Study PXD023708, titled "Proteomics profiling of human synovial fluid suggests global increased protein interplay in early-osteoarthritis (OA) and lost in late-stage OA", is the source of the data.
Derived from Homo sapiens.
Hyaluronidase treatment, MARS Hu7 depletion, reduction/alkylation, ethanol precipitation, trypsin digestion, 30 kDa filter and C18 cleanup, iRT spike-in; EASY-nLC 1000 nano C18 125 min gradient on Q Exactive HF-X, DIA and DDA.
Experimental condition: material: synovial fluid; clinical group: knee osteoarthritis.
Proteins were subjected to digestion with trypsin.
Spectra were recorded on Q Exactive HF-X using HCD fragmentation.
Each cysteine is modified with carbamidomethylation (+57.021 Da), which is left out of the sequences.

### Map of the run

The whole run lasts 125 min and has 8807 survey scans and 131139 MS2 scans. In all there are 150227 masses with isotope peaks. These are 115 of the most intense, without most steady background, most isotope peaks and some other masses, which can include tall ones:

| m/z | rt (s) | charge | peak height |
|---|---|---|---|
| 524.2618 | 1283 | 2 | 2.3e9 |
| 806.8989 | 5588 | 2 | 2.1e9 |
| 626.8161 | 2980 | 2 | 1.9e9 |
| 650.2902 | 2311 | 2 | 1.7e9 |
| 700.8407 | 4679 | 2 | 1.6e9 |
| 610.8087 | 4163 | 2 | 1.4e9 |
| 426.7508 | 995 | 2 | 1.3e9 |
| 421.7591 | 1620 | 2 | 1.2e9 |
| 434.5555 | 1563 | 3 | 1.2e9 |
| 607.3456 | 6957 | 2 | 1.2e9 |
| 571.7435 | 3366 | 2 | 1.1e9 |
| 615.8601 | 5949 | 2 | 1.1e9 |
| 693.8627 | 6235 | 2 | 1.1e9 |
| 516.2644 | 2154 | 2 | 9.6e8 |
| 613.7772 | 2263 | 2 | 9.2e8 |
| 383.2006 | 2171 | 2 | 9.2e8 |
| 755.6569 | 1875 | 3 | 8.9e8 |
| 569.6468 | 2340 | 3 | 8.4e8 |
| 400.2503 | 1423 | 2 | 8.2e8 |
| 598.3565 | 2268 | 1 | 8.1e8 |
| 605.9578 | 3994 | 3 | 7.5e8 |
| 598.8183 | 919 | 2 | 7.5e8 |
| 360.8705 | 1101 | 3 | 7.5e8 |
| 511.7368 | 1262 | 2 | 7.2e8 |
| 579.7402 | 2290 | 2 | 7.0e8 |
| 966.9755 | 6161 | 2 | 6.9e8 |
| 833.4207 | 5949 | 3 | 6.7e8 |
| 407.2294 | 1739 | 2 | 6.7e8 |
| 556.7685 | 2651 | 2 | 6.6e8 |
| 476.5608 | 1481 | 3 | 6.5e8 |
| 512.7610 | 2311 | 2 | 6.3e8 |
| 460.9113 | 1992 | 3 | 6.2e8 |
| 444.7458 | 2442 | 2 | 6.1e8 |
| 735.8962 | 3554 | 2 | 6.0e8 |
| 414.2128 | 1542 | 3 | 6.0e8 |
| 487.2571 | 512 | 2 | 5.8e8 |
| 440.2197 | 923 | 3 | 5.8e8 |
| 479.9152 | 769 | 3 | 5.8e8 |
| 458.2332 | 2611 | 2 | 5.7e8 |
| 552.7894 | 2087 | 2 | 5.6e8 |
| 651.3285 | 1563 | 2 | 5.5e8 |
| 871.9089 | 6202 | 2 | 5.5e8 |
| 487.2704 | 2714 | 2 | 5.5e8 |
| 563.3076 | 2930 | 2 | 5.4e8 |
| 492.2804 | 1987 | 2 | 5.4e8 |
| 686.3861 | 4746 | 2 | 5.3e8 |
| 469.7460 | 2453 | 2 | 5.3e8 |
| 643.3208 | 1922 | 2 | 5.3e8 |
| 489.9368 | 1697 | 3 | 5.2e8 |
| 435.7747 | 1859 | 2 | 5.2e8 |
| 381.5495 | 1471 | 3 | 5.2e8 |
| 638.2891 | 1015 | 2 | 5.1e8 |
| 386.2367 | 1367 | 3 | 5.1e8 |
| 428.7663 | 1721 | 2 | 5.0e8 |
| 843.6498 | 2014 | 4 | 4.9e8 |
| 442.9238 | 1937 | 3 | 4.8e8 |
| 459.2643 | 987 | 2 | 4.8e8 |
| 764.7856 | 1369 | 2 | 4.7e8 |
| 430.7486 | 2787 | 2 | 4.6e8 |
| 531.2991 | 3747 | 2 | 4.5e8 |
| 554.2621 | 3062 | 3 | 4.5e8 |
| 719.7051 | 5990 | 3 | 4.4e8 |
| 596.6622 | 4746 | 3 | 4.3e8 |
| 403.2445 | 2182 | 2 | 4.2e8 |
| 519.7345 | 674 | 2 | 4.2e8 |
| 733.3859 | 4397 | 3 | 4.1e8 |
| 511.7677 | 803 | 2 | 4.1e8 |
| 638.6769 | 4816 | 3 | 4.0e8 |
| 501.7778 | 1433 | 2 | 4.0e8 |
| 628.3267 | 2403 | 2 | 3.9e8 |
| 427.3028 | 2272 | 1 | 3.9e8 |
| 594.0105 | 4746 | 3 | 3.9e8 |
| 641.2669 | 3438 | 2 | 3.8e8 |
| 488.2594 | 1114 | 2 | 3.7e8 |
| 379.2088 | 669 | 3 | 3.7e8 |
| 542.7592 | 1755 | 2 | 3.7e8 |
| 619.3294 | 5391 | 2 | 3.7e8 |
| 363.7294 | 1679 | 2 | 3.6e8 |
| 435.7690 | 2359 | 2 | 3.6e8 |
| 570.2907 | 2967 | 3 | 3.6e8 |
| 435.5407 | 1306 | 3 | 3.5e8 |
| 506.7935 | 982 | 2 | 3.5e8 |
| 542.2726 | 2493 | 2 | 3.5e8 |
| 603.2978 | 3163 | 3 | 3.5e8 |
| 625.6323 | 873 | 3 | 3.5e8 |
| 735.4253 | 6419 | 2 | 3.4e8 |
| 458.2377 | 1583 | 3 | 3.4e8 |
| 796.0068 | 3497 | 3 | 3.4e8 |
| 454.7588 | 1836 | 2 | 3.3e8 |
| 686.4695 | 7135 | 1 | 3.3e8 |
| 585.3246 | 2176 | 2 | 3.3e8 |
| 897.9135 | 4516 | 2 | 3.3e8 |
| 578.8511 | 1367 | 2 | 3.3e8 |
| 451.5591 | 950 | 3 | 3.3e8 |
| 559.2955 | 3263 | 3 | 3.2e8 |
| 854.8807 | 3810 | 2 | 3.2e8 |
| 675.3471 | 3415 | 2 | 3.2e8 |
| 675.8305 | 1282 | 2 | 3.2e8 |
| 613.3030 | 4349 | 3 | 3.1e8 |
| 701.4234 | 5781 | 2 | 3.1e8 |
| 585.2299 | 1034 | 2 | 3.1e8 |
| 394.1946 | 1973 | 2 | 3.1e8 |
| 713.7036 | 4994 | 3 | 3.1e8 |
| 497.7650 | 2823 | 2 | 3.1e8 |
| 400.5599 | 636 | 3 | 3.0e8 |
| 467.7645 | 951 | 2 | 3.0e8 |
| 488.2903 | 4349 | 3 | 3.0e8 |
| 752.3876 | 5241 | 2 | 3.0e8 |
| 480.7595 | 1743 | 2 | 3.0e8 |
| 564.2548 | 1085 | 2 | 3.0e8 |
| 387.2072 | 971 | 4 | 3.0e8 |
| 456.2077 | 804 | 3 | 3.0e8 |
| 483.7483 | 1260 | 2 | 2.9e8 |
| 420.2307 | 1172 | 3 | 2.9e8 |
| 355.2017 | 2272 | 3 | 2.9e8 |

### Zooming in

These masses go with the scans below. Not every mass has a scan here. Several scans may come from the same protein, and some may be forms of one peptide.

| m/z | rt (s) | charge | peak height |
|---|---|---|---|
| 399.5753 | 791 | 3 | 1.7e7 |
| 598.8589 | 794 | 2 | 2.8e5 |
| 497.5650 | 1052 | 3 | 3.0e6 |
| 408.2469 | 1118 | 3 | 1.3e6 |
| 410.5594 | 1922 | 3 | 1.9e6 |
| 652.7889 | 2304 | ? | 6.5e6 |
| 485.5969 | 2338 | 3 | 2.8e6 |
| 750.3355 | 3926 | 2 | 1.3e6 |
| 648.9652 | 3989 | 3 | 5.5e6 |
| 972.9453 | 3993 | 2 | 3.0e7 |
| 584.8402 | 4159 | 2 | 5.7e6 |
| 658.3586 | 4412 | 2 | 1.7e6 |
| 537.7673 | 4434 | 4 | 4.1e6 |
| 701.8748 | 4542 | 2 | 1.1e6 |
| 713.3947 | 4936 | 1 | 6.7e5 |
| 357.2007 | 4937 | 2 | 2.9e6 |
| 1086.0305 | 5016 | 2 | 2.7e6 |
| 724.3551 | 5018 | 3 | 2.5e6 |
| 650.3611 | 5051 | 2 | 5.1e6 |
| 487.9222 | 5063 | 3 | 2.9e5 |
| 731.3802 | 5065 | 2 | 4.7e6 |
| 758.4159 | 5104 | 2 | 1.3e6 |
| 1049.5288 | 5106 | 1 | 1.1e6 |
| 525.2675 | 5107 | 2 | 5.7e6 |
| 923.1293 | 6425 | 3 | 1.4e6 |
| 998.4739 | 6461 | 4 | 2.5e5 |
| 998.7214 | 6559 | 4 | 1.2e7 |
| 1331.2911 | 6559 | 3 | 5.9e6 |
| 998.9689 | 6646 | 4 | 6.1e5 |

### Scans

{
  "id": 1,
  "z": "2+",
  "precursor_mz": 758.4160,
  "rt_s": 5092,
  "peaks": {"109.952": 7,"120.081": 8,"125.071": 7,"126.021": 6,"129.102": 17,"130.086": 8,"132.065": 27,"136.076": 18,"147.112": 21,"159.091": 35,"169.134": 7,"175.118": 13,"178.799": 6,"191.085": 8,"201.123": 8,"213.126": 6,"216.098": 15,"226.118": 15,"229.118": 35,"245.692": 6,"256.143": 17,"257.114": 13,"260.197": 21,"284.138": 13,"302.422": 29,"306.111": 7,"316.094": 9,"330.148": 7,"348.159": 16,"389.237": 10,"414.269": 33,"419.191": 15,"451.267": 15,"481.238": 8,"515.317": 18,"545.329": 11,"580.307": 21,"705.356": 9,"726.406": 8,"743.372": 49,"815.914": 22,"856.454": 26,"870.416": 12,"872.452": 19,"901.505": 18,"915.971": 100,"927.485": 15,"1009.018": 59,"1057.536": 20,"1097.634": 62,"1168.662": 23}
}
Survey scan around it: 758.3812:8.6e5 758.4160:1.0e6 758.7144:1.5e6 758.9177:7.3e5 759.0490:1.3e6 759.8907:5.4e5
Candidate: LSM[+15.9949]APVSWITPGLK
Certainty: secure
Peak assignments:
y1: 147.112
y2: 260.197
y4: 414.269
y5: 515.317
y8: 901.505
y10: 1097.634
y11: 1168.662
b2: 201.123
b3: 348.159
b4: 419.191
y1-H2O: 129.102
y1-NH3: 130.086
b3-H2O: 330.148
b8-H2O: 870.416
internal SM[+15.9949]A: 306.111
immonium W: 159.091

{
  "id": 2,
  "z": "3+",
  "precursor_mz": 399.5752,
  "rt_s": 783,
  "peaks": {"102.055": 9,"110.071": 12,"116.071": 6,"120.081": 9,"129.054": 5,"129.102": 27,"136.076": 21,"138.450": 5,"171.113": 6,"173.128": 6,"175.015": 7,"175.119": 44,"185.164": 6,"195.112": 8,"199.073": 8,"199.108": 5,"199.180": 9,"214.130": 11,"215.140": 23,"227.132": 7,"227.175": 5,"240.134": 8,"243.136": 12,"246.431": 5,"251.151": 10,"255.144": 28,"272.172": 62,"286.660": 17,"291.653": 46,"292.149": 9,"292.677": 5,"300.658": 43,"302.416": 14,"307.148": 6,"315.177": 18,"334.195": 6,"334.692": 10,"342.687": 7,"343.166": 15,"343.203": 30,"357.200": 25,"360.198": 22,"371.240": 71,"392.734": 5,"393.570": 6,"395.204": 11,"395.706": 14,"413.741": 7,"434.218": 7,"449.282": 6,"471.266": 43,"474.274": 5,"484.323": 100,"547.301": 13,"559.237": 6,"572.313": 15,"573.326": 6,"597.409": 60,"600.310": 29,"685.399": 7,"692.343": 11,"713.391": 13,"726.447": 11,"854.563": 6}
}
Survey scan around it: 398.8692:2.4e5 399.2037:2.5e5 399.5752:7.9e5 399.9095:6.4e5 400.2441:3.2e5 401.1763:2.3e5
Candidate: RGEKELLVPR
Certainty: secure
Peak assignments:
y1: 175.119
y2: 272.172
y3: 371.240
y4: 484.323
y5: 597.409
y6: 726.447
b2: 214.130
b4: 471.266
b5: 600.310
b5(2+): 300.658
b6: 713.391
b6(2+): 357.200
b7(2+): 413.741
y2-NH3: 255.144
b4-H2O(2+): 227.132
b5-H2O(2+): 291.653
a3: 315.177
a5: 572.313
a6: 685.399
prec-H2O(3+): 393.570
internal LL-CO: 199.180
internal EL-CO: 215.140
internal LL: 227.175
internal EL: 243.136
immonium E: 102.055

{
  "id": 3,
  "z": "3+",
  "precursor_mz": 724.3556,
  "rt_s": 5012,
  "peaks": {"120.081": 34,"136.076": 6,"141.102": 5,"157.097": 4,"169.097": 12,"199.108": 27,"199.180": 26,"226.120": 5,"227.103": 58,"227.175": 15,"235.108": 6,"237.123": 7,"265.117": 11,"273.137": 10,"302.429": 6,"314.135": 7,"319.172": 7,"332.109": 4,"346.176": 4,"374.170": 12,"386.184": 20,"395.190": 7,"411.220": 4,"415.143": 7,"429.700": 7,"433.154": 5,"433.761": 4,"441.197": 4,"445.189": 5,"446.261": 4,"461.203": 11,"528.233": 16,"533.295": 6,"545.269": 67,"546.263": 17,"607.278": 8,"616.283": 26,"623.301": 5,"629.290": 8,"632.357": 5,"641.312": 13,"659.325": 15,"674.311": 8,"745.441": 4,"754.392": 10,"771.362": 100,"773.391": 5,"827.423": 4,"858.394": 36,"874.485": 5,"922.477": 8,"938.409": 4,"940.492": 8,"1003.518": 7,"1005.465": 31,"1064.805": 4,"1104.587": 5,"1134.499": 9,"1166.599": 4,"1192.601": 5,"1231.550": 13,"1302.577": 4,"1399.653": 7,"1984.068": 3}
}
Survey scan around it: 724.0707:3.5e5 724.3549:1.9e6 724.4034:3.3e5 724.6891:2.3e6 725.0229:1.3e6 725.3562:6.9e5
Candidate: ILSDETLPAPEFSPEPESGR
Certainty: secure
Peak assignments:
y3: 319.172
y5: 545.269
y5(2+): 273.137
y6: 674.311
y7: 771.362
y7(2+): 386.184
y8: 858.394
y8(2+): 429.700
y9: 1005.465
y10: 1134.499
y11: 1231.550
y11(2+): 616.283
y13: 1399.653
b2: 227.175
b6: 659.325
b9: 940.492
b11: 1166.599
y11-H2O(2+): 607.278
b4-H2O: 411.220
b6-H2O: 641.312
b7-H2O: 754.392
a2: 199.180
internal PA-CO: 141.102
internal PA: 169.097
internal PE-CO: 199.108
internal PE: 227.103
internal FS: 235.108
internal SPE: 314.135
internal SDE: 332.109
internal PEF: 374.170
internal PAPE: 395.190
internal SDET: 433.154
internal PEFS: 461.203
internal PAPEFS: 629.290
immonium F: 120.081

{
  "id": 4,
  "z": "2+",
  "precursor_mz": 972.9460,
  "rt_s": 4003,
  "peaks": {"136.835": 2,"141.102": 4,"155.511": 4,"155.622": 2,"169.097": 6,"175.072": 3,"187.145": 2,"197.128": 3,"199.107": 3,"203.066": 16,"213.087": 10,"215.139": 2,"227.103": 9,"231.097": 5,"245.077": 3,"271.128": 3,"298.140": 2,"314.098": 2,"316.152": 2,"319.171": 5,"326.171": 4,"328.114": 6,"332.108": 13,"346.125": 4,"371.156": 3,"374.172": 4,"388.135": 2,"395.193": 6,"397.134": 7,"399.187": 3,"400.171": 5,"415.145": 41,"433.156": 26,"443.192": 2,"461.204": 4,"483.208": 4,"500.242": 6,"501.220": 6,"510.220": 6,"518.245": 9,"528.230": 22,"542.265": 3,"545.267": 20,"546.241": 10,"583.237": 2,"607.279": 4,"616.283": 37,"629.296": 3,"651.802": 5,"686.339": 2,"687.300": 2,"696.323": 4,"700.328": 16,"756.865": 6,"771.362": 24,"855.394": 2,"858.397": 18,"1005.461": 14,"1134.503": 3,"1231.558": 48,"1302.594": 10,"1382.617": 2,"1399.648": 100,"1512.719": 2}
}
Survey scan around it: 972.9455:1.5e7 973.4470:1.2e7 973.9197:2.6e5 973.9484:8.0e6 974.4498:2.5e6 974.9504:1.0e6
Against scan 3, this peptide measures about 226.17 Da lighter. The peaks in common include that scan's y5, y7, y8, y9, y10, y11, y11(2+) and y13. Moved by the same mass: that scan's b6 to 433.156 (b4 here).
Candidate: SDETLPAPEFSPEPESGR
Certainty: secure
Peak assignments:
y3: 319.171
y5: 545.267
y7: 771.362
y8: 858.397
y9: 1005.461
y10: 1134.503
y11: 1231.558
y11(2+): 616.283
y12: 1302.594
y12(2+): 651.802
y13: 1399.648
y13(2+): 700.328
y14: 1512.719
y14(2+): 756.865
b2: 203.066
b3: 332.108
b4: 433.156
b5: 546.241
y11-H2O(2+): 607.279
b3-H2O: 314.098
b4-H2O: 415.145
b5-H2O: 528.230
b7-H2O: 696.323
b13-H2O: 1382.617
a2: 175.072
a5: 518.245
internal PA-CO: 141.102
internal PA: 169.097
internal TL-CO: 187.145
internal TL-H2O: 197.128
internal PE-CO: 199.107
internal ET-H2O: 213.087
internal TL: 215.139
internal PE: 227.103
internal ET: 231.097
internal DE: 245.077
internal APE: 298.140
internal DET-H2O: 328.114
internal DET: 346.125
internal PESG: 371.156
internal PEF: 374.172
internal PAPE: 395.193
internal PEFS: 461.204
internal PAPEFS: 629.296
internal PEFSPE: 687.300

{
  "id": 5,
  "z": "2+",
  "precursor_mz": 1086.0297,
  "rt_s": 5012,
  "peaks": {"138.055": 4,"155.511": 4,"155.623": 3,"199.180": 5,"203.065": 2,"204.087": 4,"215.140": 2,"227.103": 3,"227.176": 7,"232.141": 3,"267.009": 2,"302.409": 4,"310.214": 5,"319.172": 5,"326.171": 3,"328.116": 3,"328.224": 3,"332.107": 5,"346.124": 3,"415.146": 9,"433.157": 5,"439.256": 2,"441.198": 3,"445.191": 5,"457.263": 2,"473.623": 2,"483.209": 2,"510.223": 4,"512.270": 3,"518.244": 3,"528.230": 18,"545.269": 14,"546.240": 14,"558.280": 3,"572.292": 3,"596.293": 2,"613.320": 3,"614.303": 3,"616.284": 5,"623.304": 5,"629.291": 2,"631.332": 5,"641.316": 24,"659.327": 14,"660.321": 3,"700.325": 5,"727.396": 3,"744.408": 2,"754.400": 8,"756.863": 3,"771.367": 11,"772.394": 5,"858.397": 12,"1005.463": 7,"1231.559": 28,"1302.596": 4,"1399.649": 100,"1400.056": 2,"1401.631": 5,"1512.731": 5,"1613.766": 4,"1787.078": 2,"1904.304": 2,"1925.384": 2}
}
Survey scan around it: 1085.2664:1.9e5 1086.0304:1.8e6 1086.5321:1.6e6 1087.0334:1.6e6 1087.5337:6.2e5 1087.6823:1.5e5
The same neutral mass as scan 3, in a different charge state and at about the same time. Recurring here: that scan's y3, y5, y7, y8, y9, y11, y11(2+) and y13.
Candidate: ILSDETLPAPEFSPEPESGR
Certainty: secure
Peak assignments:
y2: 232.141
y3: 319.172
y5: 545.269
y7: 771.367
y8: 858.397
y9: 1005.463
y11: 1231.559
y11(2+): 616.284
y12: 1302.596
y13: 1399.649
y13(2+): 700.325
y14: 1512.731
y14(2+): 756.863
y15: 1613.766
b2: 227.176
b5: 558.280
b6: 659.327
b6-H2O: 641.316
b7-H2O: 754.400
a2: 199.180
a6: 631.332
internal SD: 203.065
internal TL: 215.140
internal PE: 227.103
internal DET-H2O: 328.116
internal SDE: 332.107
internal DET: 346.124
internal SDET: 433.157
internal LSDE: 445.191
internal PAPEFS: 629.291

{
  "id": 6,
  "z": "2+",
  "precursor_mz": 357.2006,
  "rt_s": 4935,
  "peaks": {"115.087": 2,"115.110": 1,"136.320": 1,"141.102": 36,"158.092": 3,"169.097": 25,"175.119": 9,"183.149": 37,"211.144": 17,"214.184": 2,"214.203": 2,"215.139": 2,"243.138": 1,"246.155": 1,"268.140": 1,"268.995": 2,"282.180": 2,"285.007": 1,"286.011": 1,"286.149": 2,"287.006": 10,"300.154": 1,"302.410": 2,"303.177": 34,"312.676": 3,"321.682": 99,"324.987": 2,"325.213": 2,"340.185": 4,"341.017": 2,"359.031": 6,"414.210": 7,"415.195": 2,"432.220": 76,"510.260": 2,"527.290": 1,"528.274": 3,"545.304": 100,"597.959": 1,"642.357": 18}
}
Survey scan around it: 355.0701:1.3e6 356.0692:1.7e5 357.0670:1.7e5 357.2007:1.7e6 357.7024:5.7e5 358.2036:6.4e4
Candidate: APLEGAR
Certainty: secure
Peak assignments:
y1: 175.119
y2: 246.155
y3: 303.177
y4: 432.220
y5: 545.304
y6: 642.357
y6(2+): 321.682
b2: 169.097
b3: 282.180
y1-NH3: 158.092
y3-NH3: 286.149
y4-H2O: 414.210
y4-NH3: 415.195
y5-H2O: 527.290
y5-NH3: 528.274
y6-H2O(2+): 312.676
a2: 141.102
internal PL-CO: 183.149
internal PL: 211.144
internal LEG: 300.154
internal PLE: 340.185

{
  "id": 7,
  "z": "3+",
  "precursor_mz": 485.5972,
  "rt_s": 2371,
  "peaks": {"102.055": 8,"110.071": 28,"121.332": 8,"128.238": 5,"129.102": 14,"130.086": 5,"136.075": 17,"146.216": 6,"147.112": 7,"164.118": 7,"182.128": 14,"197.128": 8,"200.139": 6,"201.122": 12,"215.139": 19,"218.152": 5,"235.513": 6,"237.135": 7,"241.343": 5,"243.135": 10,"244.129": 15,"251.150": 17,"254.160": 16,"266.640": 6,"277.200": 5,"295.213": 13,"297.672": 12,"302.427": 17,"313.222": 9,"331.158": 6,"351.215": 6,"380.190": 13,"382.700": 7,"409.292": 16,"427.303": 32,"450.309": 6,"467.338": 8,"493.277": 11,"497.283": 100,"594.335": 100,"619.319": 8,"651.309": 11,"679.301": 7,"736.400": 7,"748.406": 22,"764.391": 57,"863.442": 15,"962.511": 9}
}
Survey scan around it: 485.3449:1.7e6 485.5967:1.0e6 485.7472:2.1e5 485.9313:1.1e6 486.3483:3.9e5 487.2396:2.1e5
Candidate: LELHVDGPPPRPQ
Certainty: secure
Peak assignments:
y2: 244.129
y4: 497.283
y5: 594.335
y5(2+): 297.672
y7: 748.406
y8: 863.442
y9: 962.511
b2: 243.135
b4: 493.277
b7: 764.391
b7(2+): 382.700
a2: 215.139
a7: 736.400
internal HV: 237.135
internal LH: 251.150
internal PR: 254.160
internal PPR: 351.215
internal ELH: 380.190
immonium E: 102.055
immonium H: 110.071

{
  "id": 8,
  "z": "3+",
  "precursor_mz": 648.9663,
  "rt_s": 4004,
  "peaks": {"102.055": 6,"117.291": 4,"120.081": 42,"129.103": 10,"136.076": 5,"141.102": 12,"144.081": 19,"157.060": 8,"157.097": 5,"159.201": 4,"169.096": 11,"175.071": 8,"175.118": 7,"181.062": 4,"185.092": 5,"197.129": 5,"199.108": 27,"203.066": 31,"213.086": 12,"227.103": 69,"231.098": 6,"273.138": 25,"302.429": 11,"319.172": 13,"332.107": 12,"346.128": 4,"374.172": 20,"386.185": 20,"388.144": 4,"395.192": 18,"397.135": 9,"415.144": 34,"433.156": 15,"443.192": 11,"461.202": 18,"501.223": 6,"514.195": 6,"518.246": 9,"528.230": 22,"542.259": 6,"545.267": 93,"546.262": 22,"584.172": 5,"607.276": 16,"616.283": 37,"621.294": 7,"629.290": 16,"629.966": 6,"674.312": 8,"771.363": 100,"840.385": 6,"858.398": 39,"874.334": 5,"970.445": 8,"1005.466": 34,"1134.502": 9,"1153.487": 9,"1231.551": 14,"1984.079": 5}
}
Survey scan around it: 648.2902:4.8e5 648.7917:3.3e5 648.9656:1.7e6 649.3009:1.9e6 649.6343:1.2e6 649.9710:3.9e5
The same neutral mass as scan 4, at another charge and at about the same time. Recurring here: that scan's y3, y5, y7, y8, y9, y10, y11 and y11(2+).
Candidate: SDETLPAPEFSPEPESGR
Certainty: secure
Peak assignments:
y1: 175.118
y3: 319.172
y5: 545.267
y5(2+): 273.138
y6: 674.312
y7: 771.363
y7(2+): 386.185
y8: 858.398
y9: 1005.466
y10: 1134.502
y11: 1231.551
y11(2+): 616.283
b2: 203.066
b3: 332.107
b4: 433.156
y8-H2O: 840.385
y11-H2O(2+): 607.276
b4-H2O: 415.144
b5-H2O: 528.230
a2: 175.071
internal PA-CO: 141.102
internal SP-CO: 157.097
internal PA: 169.096
internal SP: 185.092
internal PE-CO: 199.108
internal ET-H2O: 213.086
internal PE: 227.103
internal ET: 231.098
internal PEF: 374.172
internal PAPE: 395.192
internal PEFS: 461.202
internal PAPEF: 542.259
internal PAPEFS: 629.290
immonium E: 102.055
immonium F: 120.081

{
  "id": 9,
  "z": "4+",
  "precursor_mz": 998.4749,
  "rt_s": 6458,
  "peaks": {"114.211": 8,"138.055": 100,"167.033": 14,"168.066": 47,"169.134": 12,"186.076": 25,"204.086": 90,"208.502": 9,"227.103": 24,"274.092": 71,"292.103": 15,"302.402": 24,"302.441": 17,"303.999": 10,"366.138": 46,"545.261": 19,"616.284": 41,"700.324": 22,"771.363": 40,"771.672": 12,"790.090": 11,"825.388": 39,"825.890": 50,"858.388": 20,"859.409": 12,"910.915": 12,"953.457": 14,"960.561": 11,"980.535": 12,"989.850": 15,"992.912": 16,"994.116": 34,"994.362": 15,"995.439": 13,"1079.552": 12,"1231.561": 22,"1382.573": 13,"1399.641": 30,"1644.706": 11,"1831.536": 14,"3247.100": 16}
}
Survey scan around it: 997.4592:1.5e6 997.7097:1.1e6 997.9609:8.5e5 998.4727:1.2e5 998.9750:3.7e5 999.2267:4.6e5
Compared with scan 3, this peptide measures about 1819.83 Da heavier. Shared peaks include scan 3's y5, y7, y8, y11, y11(2+) and y13.
Candidate: LHDNQNGWSGDSAPVELILSDETLPAPEFSPEPESGR
Certainty: uncertain
Peak assignments:
y5: 545.261
y7: 771.363
y8: 858.388
y11: 1231.561
y11(2+): 616.284
y13: 1399.641
y13(2+): 700.324
b13: 1382.573
b17(2+): 910.915

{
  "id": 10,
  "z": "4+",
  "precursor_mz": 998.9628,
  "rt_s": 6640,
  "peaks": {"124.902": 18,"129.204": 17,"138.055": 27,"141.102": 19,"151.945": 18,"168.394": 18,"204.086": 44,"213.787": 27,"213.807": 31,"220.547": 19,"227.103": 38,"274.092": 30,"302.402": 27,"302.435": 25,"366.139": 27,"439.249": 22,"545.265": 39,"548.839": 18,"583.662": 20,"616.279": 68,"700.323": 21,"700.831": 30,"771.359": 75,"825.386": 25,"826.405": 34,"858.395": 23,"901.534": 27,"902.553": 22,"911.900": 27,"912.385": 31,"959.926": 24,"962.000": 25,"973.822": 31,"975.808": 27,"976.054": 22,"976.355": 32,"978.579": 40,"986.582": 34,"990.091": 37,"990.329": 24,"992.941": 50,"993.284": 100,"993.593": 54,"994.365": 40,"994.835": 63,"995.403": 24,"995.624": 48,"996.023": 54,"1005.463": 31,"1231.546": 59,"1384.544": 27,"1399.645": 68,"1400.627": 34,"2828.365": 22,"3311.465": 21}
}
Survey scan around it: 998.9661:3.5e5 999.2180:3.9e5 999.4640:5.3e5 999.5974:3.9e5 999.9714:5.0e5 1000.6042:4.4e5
Candidate: LHDN[+0.9840]QN[+0.9840]GWSGDSAPVELILSDETLPAPEFSPEPESGR
Certainty: uncertain
Not ruled out: LHDNQ[+0.9840]N[+0.9840]GWSGDSAPVELILSDETLPAPEFSPEPESGR, outside chance
Too few site-determining ions to place the modification firmly.
Peak assignments (first sequence):
y5: 545.265
y7: 771.359
y8: 858.395
y9: 1005.463
y11: 1231.546
y11(2+): 616.279
y13: 1399.645
y13(2+): 700.323
b13: 1384.544
b17(2+): 911.900
b18-NH3(2+): 959.926
y13(2+) 13C: 700.831

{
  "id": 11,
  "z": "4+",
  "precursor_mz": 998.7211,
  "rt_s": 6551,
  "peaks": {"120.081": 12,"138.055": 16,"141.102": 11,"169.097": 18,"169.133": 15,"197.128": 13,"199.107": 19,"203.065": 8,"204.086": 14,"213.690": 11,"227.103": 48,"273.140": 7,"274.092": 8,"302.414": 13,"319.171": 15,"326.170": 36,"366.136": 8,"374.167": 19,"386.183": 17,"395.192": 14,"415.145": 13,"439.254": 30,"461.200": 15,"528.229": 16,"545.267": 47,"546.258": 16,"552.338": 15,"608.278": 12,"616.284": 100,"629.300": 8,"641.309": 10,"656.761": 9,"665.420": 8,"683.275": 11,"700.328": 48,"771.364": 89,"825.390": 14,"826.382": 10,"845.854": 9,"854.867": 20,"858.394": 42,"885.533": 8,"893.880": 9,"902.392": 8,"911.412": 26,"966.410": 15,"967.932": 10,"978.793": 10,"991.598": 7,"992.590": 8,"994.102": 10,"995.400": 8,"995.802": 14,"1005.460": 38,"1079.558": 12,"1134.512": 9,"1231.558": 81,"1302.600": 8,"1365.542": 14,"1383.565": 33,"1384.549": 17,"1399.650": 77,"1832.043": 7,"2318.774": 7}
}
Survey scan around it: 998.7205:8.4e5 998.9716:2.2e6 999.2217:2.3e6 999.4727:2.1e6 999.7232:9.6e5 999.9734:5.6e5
Against scan 3, the neutral mass is about 1820.81 Da heavier. The peaks in common include scan 3's y7, y7(2+), y8, y9, y10, y11, y11(2+) and y13.
Candidate: LHDNQN[+0.9840]GWSGDSAPVELILSDETLPAPEFSPEPESGR
Certainty: probable
Peak assignments:
y3: 319.171
y5: 545.267
y5(2+): 273.140
y7: 771.364
y7(2+): 386.183
y8: 858.394
y9: 1005.460
y10: 1134.512
y11: 1231.558
y11(2+): 616.284
y12: 1302.600
y13: 1399.650
y13(2+): 700.328
b5: 608.278
b8: 966.410
b12(2+): 656.761
b13: 1383.565
b16(2+): 854.867
b17(2+): 911.412
b18(2+): 967.932
b13-H2O: 1365.542
b13-H2O(2+): 683.275
b16-H2O(2+): 845.854
b17-H2O(2+): 902.392
internal AP-CO: 141.102
internal AP: 169.097
internal PV-CO: 169.133
internal PV: 197.128
internal PE-CO: 199.107
internal DS: 203.065
internal PE: 227.103
internal PVE: 326.170
internal PAPE: 395.192
internal PVEL: 439.254
internal PEFS: 461.200
internal PVELI: 552.338
internal PVELIL: 665.420
immonium F: 120.081

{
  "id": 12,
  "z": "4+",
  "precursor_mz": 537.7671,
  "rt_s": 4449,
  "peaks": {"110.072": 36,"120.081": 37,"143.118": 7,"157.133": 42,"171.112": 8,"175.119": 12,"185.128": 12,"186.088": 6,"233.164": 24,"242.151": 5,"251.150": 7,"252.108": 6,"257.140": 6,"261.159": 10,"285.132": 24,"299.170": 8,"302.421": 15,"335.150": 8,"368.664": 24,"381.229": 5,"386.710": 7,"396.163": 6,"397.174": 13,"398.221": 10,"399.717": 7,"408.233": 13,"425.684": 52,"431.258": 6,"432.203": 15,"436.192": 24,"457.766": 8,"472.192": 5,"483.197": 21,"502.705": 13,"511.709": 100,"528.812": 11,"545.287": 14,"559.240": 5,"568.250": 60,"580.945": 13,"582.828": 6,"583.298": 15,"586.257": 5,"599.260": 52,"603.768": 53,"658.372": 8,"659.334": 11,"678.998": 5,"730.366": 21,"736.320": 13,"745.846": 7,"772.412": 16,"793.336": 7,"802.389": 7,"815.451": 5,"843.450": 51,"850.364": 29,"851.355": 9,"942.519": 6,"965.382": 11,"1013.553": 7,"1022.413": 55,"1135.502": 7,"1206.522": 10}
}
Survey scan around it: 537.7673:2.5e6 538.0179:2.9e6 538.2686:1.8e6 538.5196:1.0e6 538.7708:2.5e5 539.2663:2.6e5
Candidate: IFFHLNAVALGDGGHYTCR
Certainty: secure
Peak assignments:
y1: 175.119
y2: 335.150
y3: 436.192
y4: 599.260
y5: 736.320
y5(2+): 368.664
y6: 793.336
y6(2+): 397.174
y7: 850.364
y7(2+): 425.684
y8: 965.382
y8(2+): 483.197
y9: 1022.413
y9(2+): 511.709
y10: 1135.502
y10(2+): 568.250
y11: 1206.522
y11(2+): 603.768
y14(2+): 745.846
y15(2+): 802.389
y16(3+): 580.945
y18(3+): 678.998
b2: 261.159
b3: 408.233
b4: 545.287
b5: 658.372
b6: 772.412
b6(2+): 386.710
b7: 843.450
b8: 942.519
b9: 1013.553
y9-H2O(2+): 502.705
y10-H2O(2+): 559.240
a2: 233.164
a7: 815.451
internal AV-CO: 143.118
internal AL-CO: 157.133
internal AV: 171.112
internal AL: 185.128
internal NA: 186.088
internal AVA: 242.151
internal HL: 251.150
internal GGH: 252.108
internal LNA: 299.170
internal FHL: 398.221
internal FFH: 432.203
immonium H: 110.072
immonium F: 120.081

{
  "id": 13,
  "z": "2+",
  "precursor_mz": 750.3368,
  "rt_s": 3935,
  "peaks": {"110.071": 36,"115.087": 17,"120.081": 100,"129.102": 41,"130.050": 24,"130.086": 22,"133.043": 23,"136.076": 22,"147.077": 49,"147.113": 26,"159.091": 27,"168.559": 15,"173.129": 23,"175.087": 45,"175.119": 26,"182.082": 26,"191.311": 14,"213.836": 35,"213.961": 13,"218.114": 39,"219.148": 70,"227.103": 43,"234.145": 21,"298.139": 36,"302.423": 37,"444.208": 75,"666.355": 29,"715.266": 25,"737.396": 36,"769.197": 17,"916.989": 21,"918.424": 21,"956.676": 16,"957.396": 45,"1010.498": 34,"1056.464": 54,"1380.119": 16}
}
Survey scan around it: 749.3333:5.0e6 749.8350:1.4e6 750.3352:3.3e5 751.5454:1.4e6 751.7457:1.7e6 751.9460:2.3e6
Candidate: EGDHEFLEVPEAQ
Certainty: probable
Peak assignments:
y1: 147.077
y2: 218.114
y4: 444.208
b6: 715.266
b8: 957.396
b9: 1056.464
y1-NH3: 130.050
internal PEA: 298.139
immonium H: 110.071
immonium F: 120.081

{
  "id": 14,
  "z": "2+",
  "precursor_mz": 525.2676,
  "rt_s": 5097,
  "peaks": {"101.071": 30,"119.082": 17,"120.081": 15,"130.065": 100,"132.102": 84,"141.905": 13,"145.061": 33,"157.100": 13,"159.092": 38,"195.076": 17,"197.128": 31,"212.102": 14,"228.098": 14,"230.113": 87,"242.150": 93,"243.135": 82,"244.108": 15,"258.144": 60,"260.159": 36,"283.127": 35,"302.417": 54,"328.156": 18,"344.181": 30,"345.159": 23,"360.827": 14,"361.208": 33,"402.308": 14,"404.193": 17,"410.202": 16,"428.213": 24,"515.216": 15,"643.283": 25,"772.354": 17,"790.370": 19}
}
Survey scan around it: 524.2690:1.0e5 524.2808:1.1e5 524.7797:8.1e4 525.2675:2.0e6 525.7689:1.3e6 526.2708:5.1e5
Candidate: SGLSTGWTQL
Certainty: secure
Peak assignments:
y1: 132.102
y2: 260.159
y3: 361.208
b2: 145.061
b3: 258.144
b8: 790.370
y2-H2O: 242.150
y2-NH3: 243.135
y3-NH3: 344.181
b5-H2O: 428.213
b8-H2O: 772.354
immonium Q: 101.071
immonium W: 159.092

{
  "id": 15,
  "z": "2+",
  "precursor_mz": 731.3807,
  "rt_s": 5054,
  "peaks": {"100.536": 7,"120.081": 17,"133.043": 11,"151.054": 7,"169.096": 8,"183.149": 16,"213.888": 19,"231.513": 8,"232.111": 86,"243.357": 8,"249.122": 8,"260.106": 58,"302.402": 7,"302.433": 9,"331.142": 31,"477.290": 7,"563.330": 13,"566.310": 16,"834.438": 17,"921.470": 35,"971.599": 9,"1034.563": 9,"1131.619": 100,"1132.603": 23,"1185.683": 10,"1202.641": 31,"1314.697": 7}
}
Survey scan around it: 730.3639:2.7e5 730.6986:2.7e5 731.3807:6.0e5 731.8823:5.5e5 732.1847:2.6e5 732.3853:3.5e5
Candidate: CVAPLSGVDFQLR
Certainty: secure
Peak assignments:
y4: 563.330
y7: 834.438
y8: 921.470
y9: 1034.563
y10: 1131.619
y10(2+): 566.310
y11: 1202.641
b2: 260.106
b3: 331.142
a1: 133.043
a2: 232.111
internal AP: 169.096
immonium F: 120.081

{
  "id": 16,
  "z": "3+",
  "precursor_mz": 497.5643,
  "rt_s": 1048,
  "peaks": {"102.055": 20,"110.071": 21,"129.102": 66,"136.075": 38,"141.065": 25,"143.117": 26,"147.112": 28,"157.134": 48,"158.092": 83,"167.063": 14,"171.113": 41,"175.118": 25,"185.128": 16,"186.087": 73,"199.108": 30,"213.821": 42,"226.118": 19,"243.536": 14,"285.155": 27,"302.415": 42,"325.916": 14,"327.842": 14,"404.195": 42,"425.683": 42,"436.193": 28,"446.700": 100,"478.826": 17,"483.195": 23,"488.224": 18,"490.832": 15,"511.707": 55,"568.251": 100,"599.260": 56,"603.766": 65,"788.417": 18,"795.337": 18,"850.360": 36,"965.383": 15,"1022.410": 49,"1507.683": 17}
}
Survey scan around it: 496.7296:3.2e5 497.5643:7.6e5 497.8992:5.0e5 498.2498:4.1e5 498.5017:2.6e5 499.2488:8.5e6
Against scan 12, the neutral mass is about 657.37 Da lighter. Recurring here: scan 12's y7, y7(2+), y8, y8(2+), y9, y9(2+), y10(2+) and y11(2+). Shifted by that mass: scan 12's b7 to 186.087 (b2 here), b8 to 285.155 (b3 here).
Candidate: NAVALGDGGHYTCR
Certainty: secure
Peak assignments:
y1: 175.118
y3: 436.193
y4: 599.260
y7: 850.360
y7(2+): 425.683
y8: 965.383
y8(2+): 483.195
y9: 1022.410
y9(2+): 511.707
y10(2+): 568.251
y11(2+): 603.766
b2: 186.087
b3: 285.155
a2: 158.092
internal AV-CO: 143.117
internal AL-CO: 157.134
internal AV: 171.113
internal AL: 185.128
immonium H: 110.071
immonium Y: 136.075

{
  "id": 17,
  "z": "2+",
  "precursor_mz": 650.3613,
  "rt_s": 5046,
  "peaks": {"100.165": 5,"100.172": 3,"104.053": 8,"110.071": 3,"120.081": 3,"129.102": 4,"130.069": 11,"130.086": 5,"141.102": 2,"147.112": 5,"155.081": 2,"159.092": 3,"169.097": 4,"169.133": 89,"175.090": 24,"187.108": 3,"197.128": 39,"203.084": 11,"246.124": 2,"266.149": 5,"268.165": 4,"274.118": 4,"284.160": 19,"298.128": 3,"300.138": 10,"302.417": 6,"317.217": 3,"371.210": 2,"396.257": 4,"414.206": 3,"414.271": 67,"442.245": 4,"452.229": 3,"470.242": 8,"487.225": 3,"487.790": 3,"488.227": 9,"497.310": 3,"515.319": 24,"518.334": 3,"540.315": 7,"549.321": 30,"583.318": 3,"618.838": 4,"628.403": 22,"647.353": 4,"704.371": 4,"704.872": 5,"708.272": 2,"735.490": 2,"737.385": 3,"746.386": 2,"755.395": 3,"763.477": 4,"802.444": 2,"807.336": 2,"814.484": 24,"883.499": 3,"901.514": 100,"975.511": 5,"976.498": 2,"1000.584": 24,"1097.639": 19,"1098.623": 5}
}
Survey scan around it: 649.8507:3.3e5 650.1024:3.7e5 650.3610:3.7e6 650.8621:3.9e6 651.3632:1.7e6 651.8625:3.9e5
Compared with scan 1, the neutral mass is about 216.11 Da lighter. Shared peaks include scan 1's y1, y4, y5, y8 and y10. Shifted by that mass: that scan's b4 to 203.084 (b2 here).
Candidate: MAPVSWITPGLK
Certainty: secure
Peak assignments:
y1: 147.112
y3: 317.217
y4: 414.271
y5: 515.319
y6: 628.403
y7: 814.484
y8: 901.514
y9: 1000.584
y10: 1097.639
y10(2+): 549.321
b2: 203.084
b3: 300.138
y1-H2O: 129.102
y1-NH3: 130.086
y4-H2O: 396.257
y5-H2O: 497.310
y8-H2O: 883.499
y10-H2O(2+): 540.315
a2: 175.090
internal AP-CO: 141.102
internal PG: 155.081
internal AP: 169.097
internal PV-CO: 169.133
internal VS: 187.108
internal PV: 197.128
internal SW-CO: 246.124
internal PVS-H2O: 266.149
internal APV: 268.165
internal SW: 274.118
internal PVS: 284.160
internal PVSW: 470.242
immonium M: 104.053
immonium W: 159.092

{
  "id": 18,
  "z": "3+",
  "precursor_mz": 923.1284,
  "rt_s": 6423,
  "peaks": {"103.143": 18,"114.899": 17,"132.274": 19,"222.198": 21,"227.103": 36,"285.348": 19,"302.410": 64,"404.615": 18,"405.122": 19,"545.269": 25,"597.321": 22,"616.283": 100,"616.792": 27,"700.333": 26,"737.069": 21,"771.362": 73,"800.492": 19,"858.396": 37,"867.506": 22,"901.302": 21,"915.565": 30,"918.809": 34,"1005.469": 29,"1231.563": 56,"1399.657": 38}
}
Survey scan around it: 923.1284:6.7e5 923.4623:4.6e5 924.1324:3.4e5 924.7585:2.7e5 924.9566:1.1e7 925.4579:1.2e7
Compared with scan 3, the neutral mass is about 596.32 Da heavier. Recurring here: that scan's y5, y7, y8, y9, y11, y11(2+) and y13.
Candidate: SAPVELILSDETLPAPEFSPEPESGR
Certainty: probable
Peak assignments:
y5: 545.269
y7: 771.362
y8: 858.396
y9: 1005.469
y11: 1231.563
y11(2+): 616.283
y13: 1399.657
y13(2+): 700.333
b6: 597.321
internal PE: 227.103

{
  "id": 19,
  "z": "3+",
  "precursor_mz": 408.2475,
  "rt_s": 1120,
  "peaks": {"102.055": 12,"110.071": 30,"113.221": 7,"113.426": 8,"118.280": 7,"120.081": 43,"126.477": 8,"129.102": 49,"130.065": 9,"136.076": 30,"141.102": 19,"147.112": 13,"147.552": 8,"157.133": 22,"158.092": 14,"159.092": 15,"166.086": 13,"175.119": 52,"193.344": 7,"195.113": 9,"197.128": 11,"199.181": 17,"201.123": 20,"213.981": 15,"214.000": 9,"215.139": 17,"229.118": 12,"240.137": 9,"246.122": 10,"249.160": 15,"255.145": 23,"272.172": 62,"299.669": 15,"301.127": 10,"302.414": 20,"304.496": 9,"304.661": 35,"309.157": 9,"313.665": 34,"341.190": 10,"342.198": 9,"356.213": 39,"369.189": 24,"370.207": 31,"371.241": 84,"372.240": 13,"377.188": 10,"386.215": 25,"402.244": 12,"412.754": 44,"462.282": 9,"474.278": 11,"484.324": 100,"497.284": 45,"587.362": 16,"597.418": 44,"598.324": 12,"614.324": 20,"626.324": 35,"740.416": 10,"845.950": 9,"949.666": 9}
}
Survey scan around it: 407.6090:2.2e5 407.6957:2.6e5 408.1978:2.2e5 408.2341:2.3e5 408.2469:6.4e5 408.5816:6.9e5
Relative to scan 2, the neutral mass is about 26.02 Da heavier. The peaks in common include scan 2's y1, y2, y3 and y4. Shifted by that mass, divided by the ion's charge: scan 2's b4 to 497.284, b5 to 626.324, b5(2+) to 313.665, b6(2+) to 370.207.
Candidate: [+26.0157]-RGEKELLVPR
Certainty: favoured
Peak assignments:
y1: 175.119
y2: 272.172
y3: 371.241
y4: 484.324
b3: 369.189
b4: 497.284
b5: 626.324
b5(2+): 313.665
b6(2+): 370.207
y1-NH3: 158.092
y2-NH3: 255.145
b4-H2O(2+): 240.137
b5-H2O(2+): 304.661
a3: 341.190
prec-H2O(3+): 402.244
internal VP: 197.128
immonium E: 102.055

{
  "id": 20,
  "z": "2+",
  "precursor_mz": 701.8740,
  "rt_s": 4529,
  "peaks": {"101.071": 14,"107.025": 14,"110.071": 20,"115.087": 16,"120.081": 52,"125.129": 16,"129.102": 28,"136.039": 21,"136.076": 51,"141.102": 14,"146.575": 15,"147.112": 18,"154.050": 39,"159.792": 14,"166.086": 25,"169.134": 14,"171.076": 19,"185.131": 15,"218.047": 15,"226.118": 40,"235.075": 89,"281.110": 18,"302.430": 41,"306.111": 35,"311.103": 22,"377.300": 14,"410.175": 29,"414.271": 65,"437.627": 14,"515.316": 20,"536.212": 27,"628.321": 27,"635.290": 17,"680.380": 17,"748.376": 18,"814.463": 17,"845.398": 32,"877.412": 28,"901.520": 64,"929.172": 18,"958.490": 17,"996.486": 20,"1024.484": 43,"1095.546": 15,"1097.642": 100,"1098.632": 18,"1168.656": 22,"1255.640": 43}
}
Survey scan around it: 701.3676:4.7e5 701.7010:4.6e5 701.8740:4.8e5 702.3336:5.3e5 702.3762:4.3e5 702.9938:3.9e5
Compared with scan 1, this peptide measures about 113.08 Da lighter. The peaks in common include scan 1's y1, y4, y5, y8, y10 and y11. Shifted by that mass: that scan's b3 to 235.075 (b2 here), b4 to 306.111 (b3 here).
Candidate: SM[+15.9949]APVSWITPGLK
Certainty: secure
Peak assignments:
y1: 147.112
y4: 414.271
y5: 515.316
y8: 901.520
y10: 1097.642
y11: 1168.656
b2: 235.075
b3: 306.111
y1-H2O: 129.102
b2-CH4SO: 171.076

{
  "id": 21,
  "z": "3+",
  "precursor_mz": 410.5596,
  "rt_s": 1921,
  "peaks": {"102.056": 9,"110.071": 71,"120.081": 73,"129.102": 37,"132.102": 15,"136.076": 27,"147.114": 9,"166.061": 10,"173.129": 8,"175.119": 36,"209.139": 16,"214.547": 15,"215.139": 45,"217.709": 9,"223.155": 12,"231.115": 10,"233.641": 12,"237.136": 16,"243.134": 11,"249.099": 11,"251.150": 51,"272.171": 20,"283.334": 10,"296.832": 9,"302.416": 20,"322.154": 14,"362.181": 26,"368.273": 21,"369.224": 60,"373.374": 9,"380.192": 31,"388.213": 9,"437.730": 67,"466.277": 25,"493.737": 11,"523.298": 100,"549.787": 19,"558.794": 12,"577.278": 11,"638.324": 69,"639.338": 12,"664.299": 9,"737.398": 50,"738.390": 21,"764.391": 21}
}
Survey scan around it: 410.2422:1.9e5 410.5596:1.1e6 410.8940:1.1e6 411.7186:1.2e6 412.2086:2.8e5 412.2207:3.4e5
Relative to scan 7, this peptide measures about 225.11 Da lighter. Recurring here: scan 7's b2 and b7. Moved by the same mass: that scan's y4 to 272.171 (y2 here), y5 to 369.224 (y3 here), y7 to 523.298 (y5 here), y8 to 638.324 (y6 here), y9 to 737.398 (y7 here).
Candidate: LELHVDGPPPR
Certainty: secure
Peak assignments:
y1: 175.119
y2: 272.171
y3: 369.224
y4: 466.277
y4(2+): 233.641
y5: 523.298
y6: 638.324
y7: 737.398
y8(2+): 437.730
y10(2+): 558.794
b2: 243.134
b7: 764.391
y10-H2O(2+): 549.787
a2: 215.139
internal HV-CO: 209.139
internal LH-CO: 223.155
internal HV: 237.136
internal LH: 251.150
internal ELH-H2O: 362.181
internal ELH: 380.192
immonium E: 102.056
immonium H: 110.071

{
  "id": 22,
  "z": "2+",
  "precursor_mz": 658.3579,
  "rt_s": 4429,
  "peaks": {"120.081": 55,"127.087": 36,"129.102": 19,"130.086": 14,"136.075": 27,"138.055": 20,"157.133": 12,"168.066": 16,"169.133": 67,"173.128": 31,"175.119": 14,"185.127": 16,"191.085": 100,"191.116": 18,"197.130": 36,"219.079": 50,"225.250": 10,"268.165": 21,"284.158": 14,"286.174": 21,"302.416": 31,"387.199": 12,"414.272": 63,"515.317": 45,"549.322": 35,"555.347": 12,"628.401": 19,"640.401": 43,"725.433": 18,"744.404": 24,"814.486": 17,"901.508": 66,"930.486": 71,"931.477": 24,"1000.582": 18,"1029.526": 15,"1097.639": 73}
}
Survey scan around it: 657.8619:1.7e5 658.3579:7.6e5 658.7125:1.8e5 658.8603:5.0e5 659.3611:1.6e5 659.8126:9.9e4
Against scan 17, this peptide measures about 15.99 Da heavier. The peaks in common include scan 17's y4, y5, y6, y7, y8, y9, y10 and y10(2+). Moved by the same mass: scan 17's b2 to 219.079.
Candidate: M[+15.9949]APVSWITPGLK
Certainty: secure
Peak assignments:
y4: 414.272
y5: 515.317
y6: 628.401
y7: 814.486
y8: 901.508
y9: 1000.582
y10: 1097.639
y10(2+): 549.322
b2: 219.079
y1-H2O: 129.102
y1-NH3: 130.086
a2: 191.085
internal PV-CO: 169.133
internal PV: 197.130
internal APV: 268.165
internal PVS: 284.158
internal SWI: 387.199

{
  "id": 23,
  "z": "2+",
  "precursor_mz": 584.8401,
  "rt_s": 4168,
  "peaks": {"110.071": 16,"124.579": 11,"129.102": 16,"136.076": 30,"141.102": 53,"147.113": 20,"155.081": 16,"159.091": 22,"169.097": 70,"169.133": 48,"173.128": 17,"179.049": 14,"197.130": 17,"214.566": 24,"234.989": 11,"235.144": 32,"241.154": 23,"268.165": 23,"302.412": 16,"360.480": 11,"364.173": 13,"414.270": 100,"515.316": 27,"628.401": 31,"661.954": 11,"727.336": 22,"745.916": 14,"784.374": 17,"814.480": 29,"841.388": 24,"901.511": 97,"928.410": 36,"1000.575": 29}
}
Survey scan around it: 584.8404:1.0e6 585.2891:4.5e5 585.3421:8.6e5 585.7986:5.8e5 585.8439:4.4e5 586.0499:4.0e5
Against scan 17, the neutral mass is about 131.04 Da lighter. The peaks in common include that scan's y1, y4, y5, y6, y7, y8 and y9. Moved by the same mass: that scan's b3 to 169.097 (b2 here).
Candidate: APVSWITPGLK
Certainty: secure
Peak assignments:
y1: 147.113
y4: 414.270
y5: 515.316
y6: 628.401
y7: 814.480
y8: 901.511
y9: 1000.575
b2: 169.097
b3: 268.165
y1-H2O: 129.102
a2: 141.102
internal PG: 155.081
immonium W: 159.091

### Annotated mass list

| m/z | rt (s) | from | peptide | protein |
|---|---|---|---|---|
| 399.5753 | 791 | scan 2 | RGEKELLVPR | A1BG |
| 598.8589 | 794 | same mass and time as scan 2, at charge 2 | RGEKELLVPR | A1BG |
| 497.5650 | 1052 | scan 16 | NAVALGDGGHYTCR | A1BG |
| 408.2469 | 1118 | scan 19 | [+26.0157]-RGEKELLVPR (uncertain) | A1BG, if the peptide is right |
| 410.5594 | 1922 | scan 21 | LELHVDGPPPR | A1BG |
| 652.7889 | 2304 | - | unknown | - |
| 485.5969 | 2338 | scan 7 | LELHVDGPPPRPQ | A1BG |
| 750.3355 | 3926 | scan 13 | EGDHEFLEVPEAQ | A1BG |
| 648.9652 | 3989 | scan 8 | SDETLPAPEFSPEPESGR | A1BG |
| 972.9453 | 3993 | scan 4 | SDETLPAPEFSPEPESGR | A1BG |
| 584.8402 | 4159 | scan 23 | APVSWITPGLK | A1BG |
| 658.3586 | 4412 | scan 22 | M[+15.9949]APVSWITPGLK | A1BG |
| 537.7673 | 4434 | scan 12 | IFFHLNAVALGDGGHYTCR | A1BG |
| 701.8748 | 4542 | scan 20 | SM[+15.9949]APVSWITPGLK | A1BG |
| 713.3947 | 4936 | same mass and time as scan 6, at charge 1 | APLEGAR | A1BG |
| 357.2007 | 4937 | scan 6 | APLEGAR | A1BG |
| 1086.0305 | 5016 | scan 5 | ILSDETLPAPEFSPEPESGR | A1BG |
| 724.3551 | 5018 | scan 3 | ILSDETLPAPEFSPEPESGR | A1BG |
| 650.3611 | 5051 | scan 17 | MAPVSWITPGLK | A1BG |
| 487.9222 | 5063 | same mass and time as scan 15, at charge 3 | CVAPLSGVDFQLR | A1BG |
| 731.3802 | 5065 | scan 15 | CVAPLSGVDFQLR | A1BG |
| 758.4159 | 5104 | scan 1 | LSM[+15.9949]APVSWITPGLK | A1BG |
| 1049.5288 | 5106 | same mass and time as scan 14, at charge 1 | SGLSTGWTQL | A1BG |
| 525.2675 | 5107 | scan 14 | SGLSTGWTQL | A1BG |
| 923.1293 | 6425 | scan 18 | SAPVELILSDETLPAPEFSPEPESGR | A1BG |
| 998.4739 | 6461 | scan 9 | LHDNQNGWSGDSAPVELILSDETLPAPEFSPEPESGR (uncertain) | A1BG, if the peptide is right |
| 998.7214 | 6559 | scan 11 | LHDNQN[+0.9840]GWSGDSAPVELILSDETLPAPEFSPEPESGR | A1BG |
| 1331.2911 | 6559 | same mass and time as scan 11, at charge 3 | LHDNQN[+0.9840]GWSGDSAPVELILSDETLPAPEFSPEPESGR | A1BG |
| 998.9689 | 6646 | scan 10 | LHDN[+0.9840]QN[+0.9840]GWSGDSAPVELILSDETLPAPEFSPEPESGR (only a guess) | A1BG, if the peptide is right |

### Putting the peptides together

- Scans 1, 2, 3, 4, 5, 6, 7, 8, 11, 12, 13, 14, 15, 16, 17, 18, 20, 21, 22 and 23: 17 peptides of Alpha-1B-glycoprotein (A1BG, P04217). These scans cover residues 95-104, 121-134, 153-165, 232-254, 262-280, 283-319, 327-333 and 392-404 of its 495 residues. Scans 9, 10 and 19 may belong here too.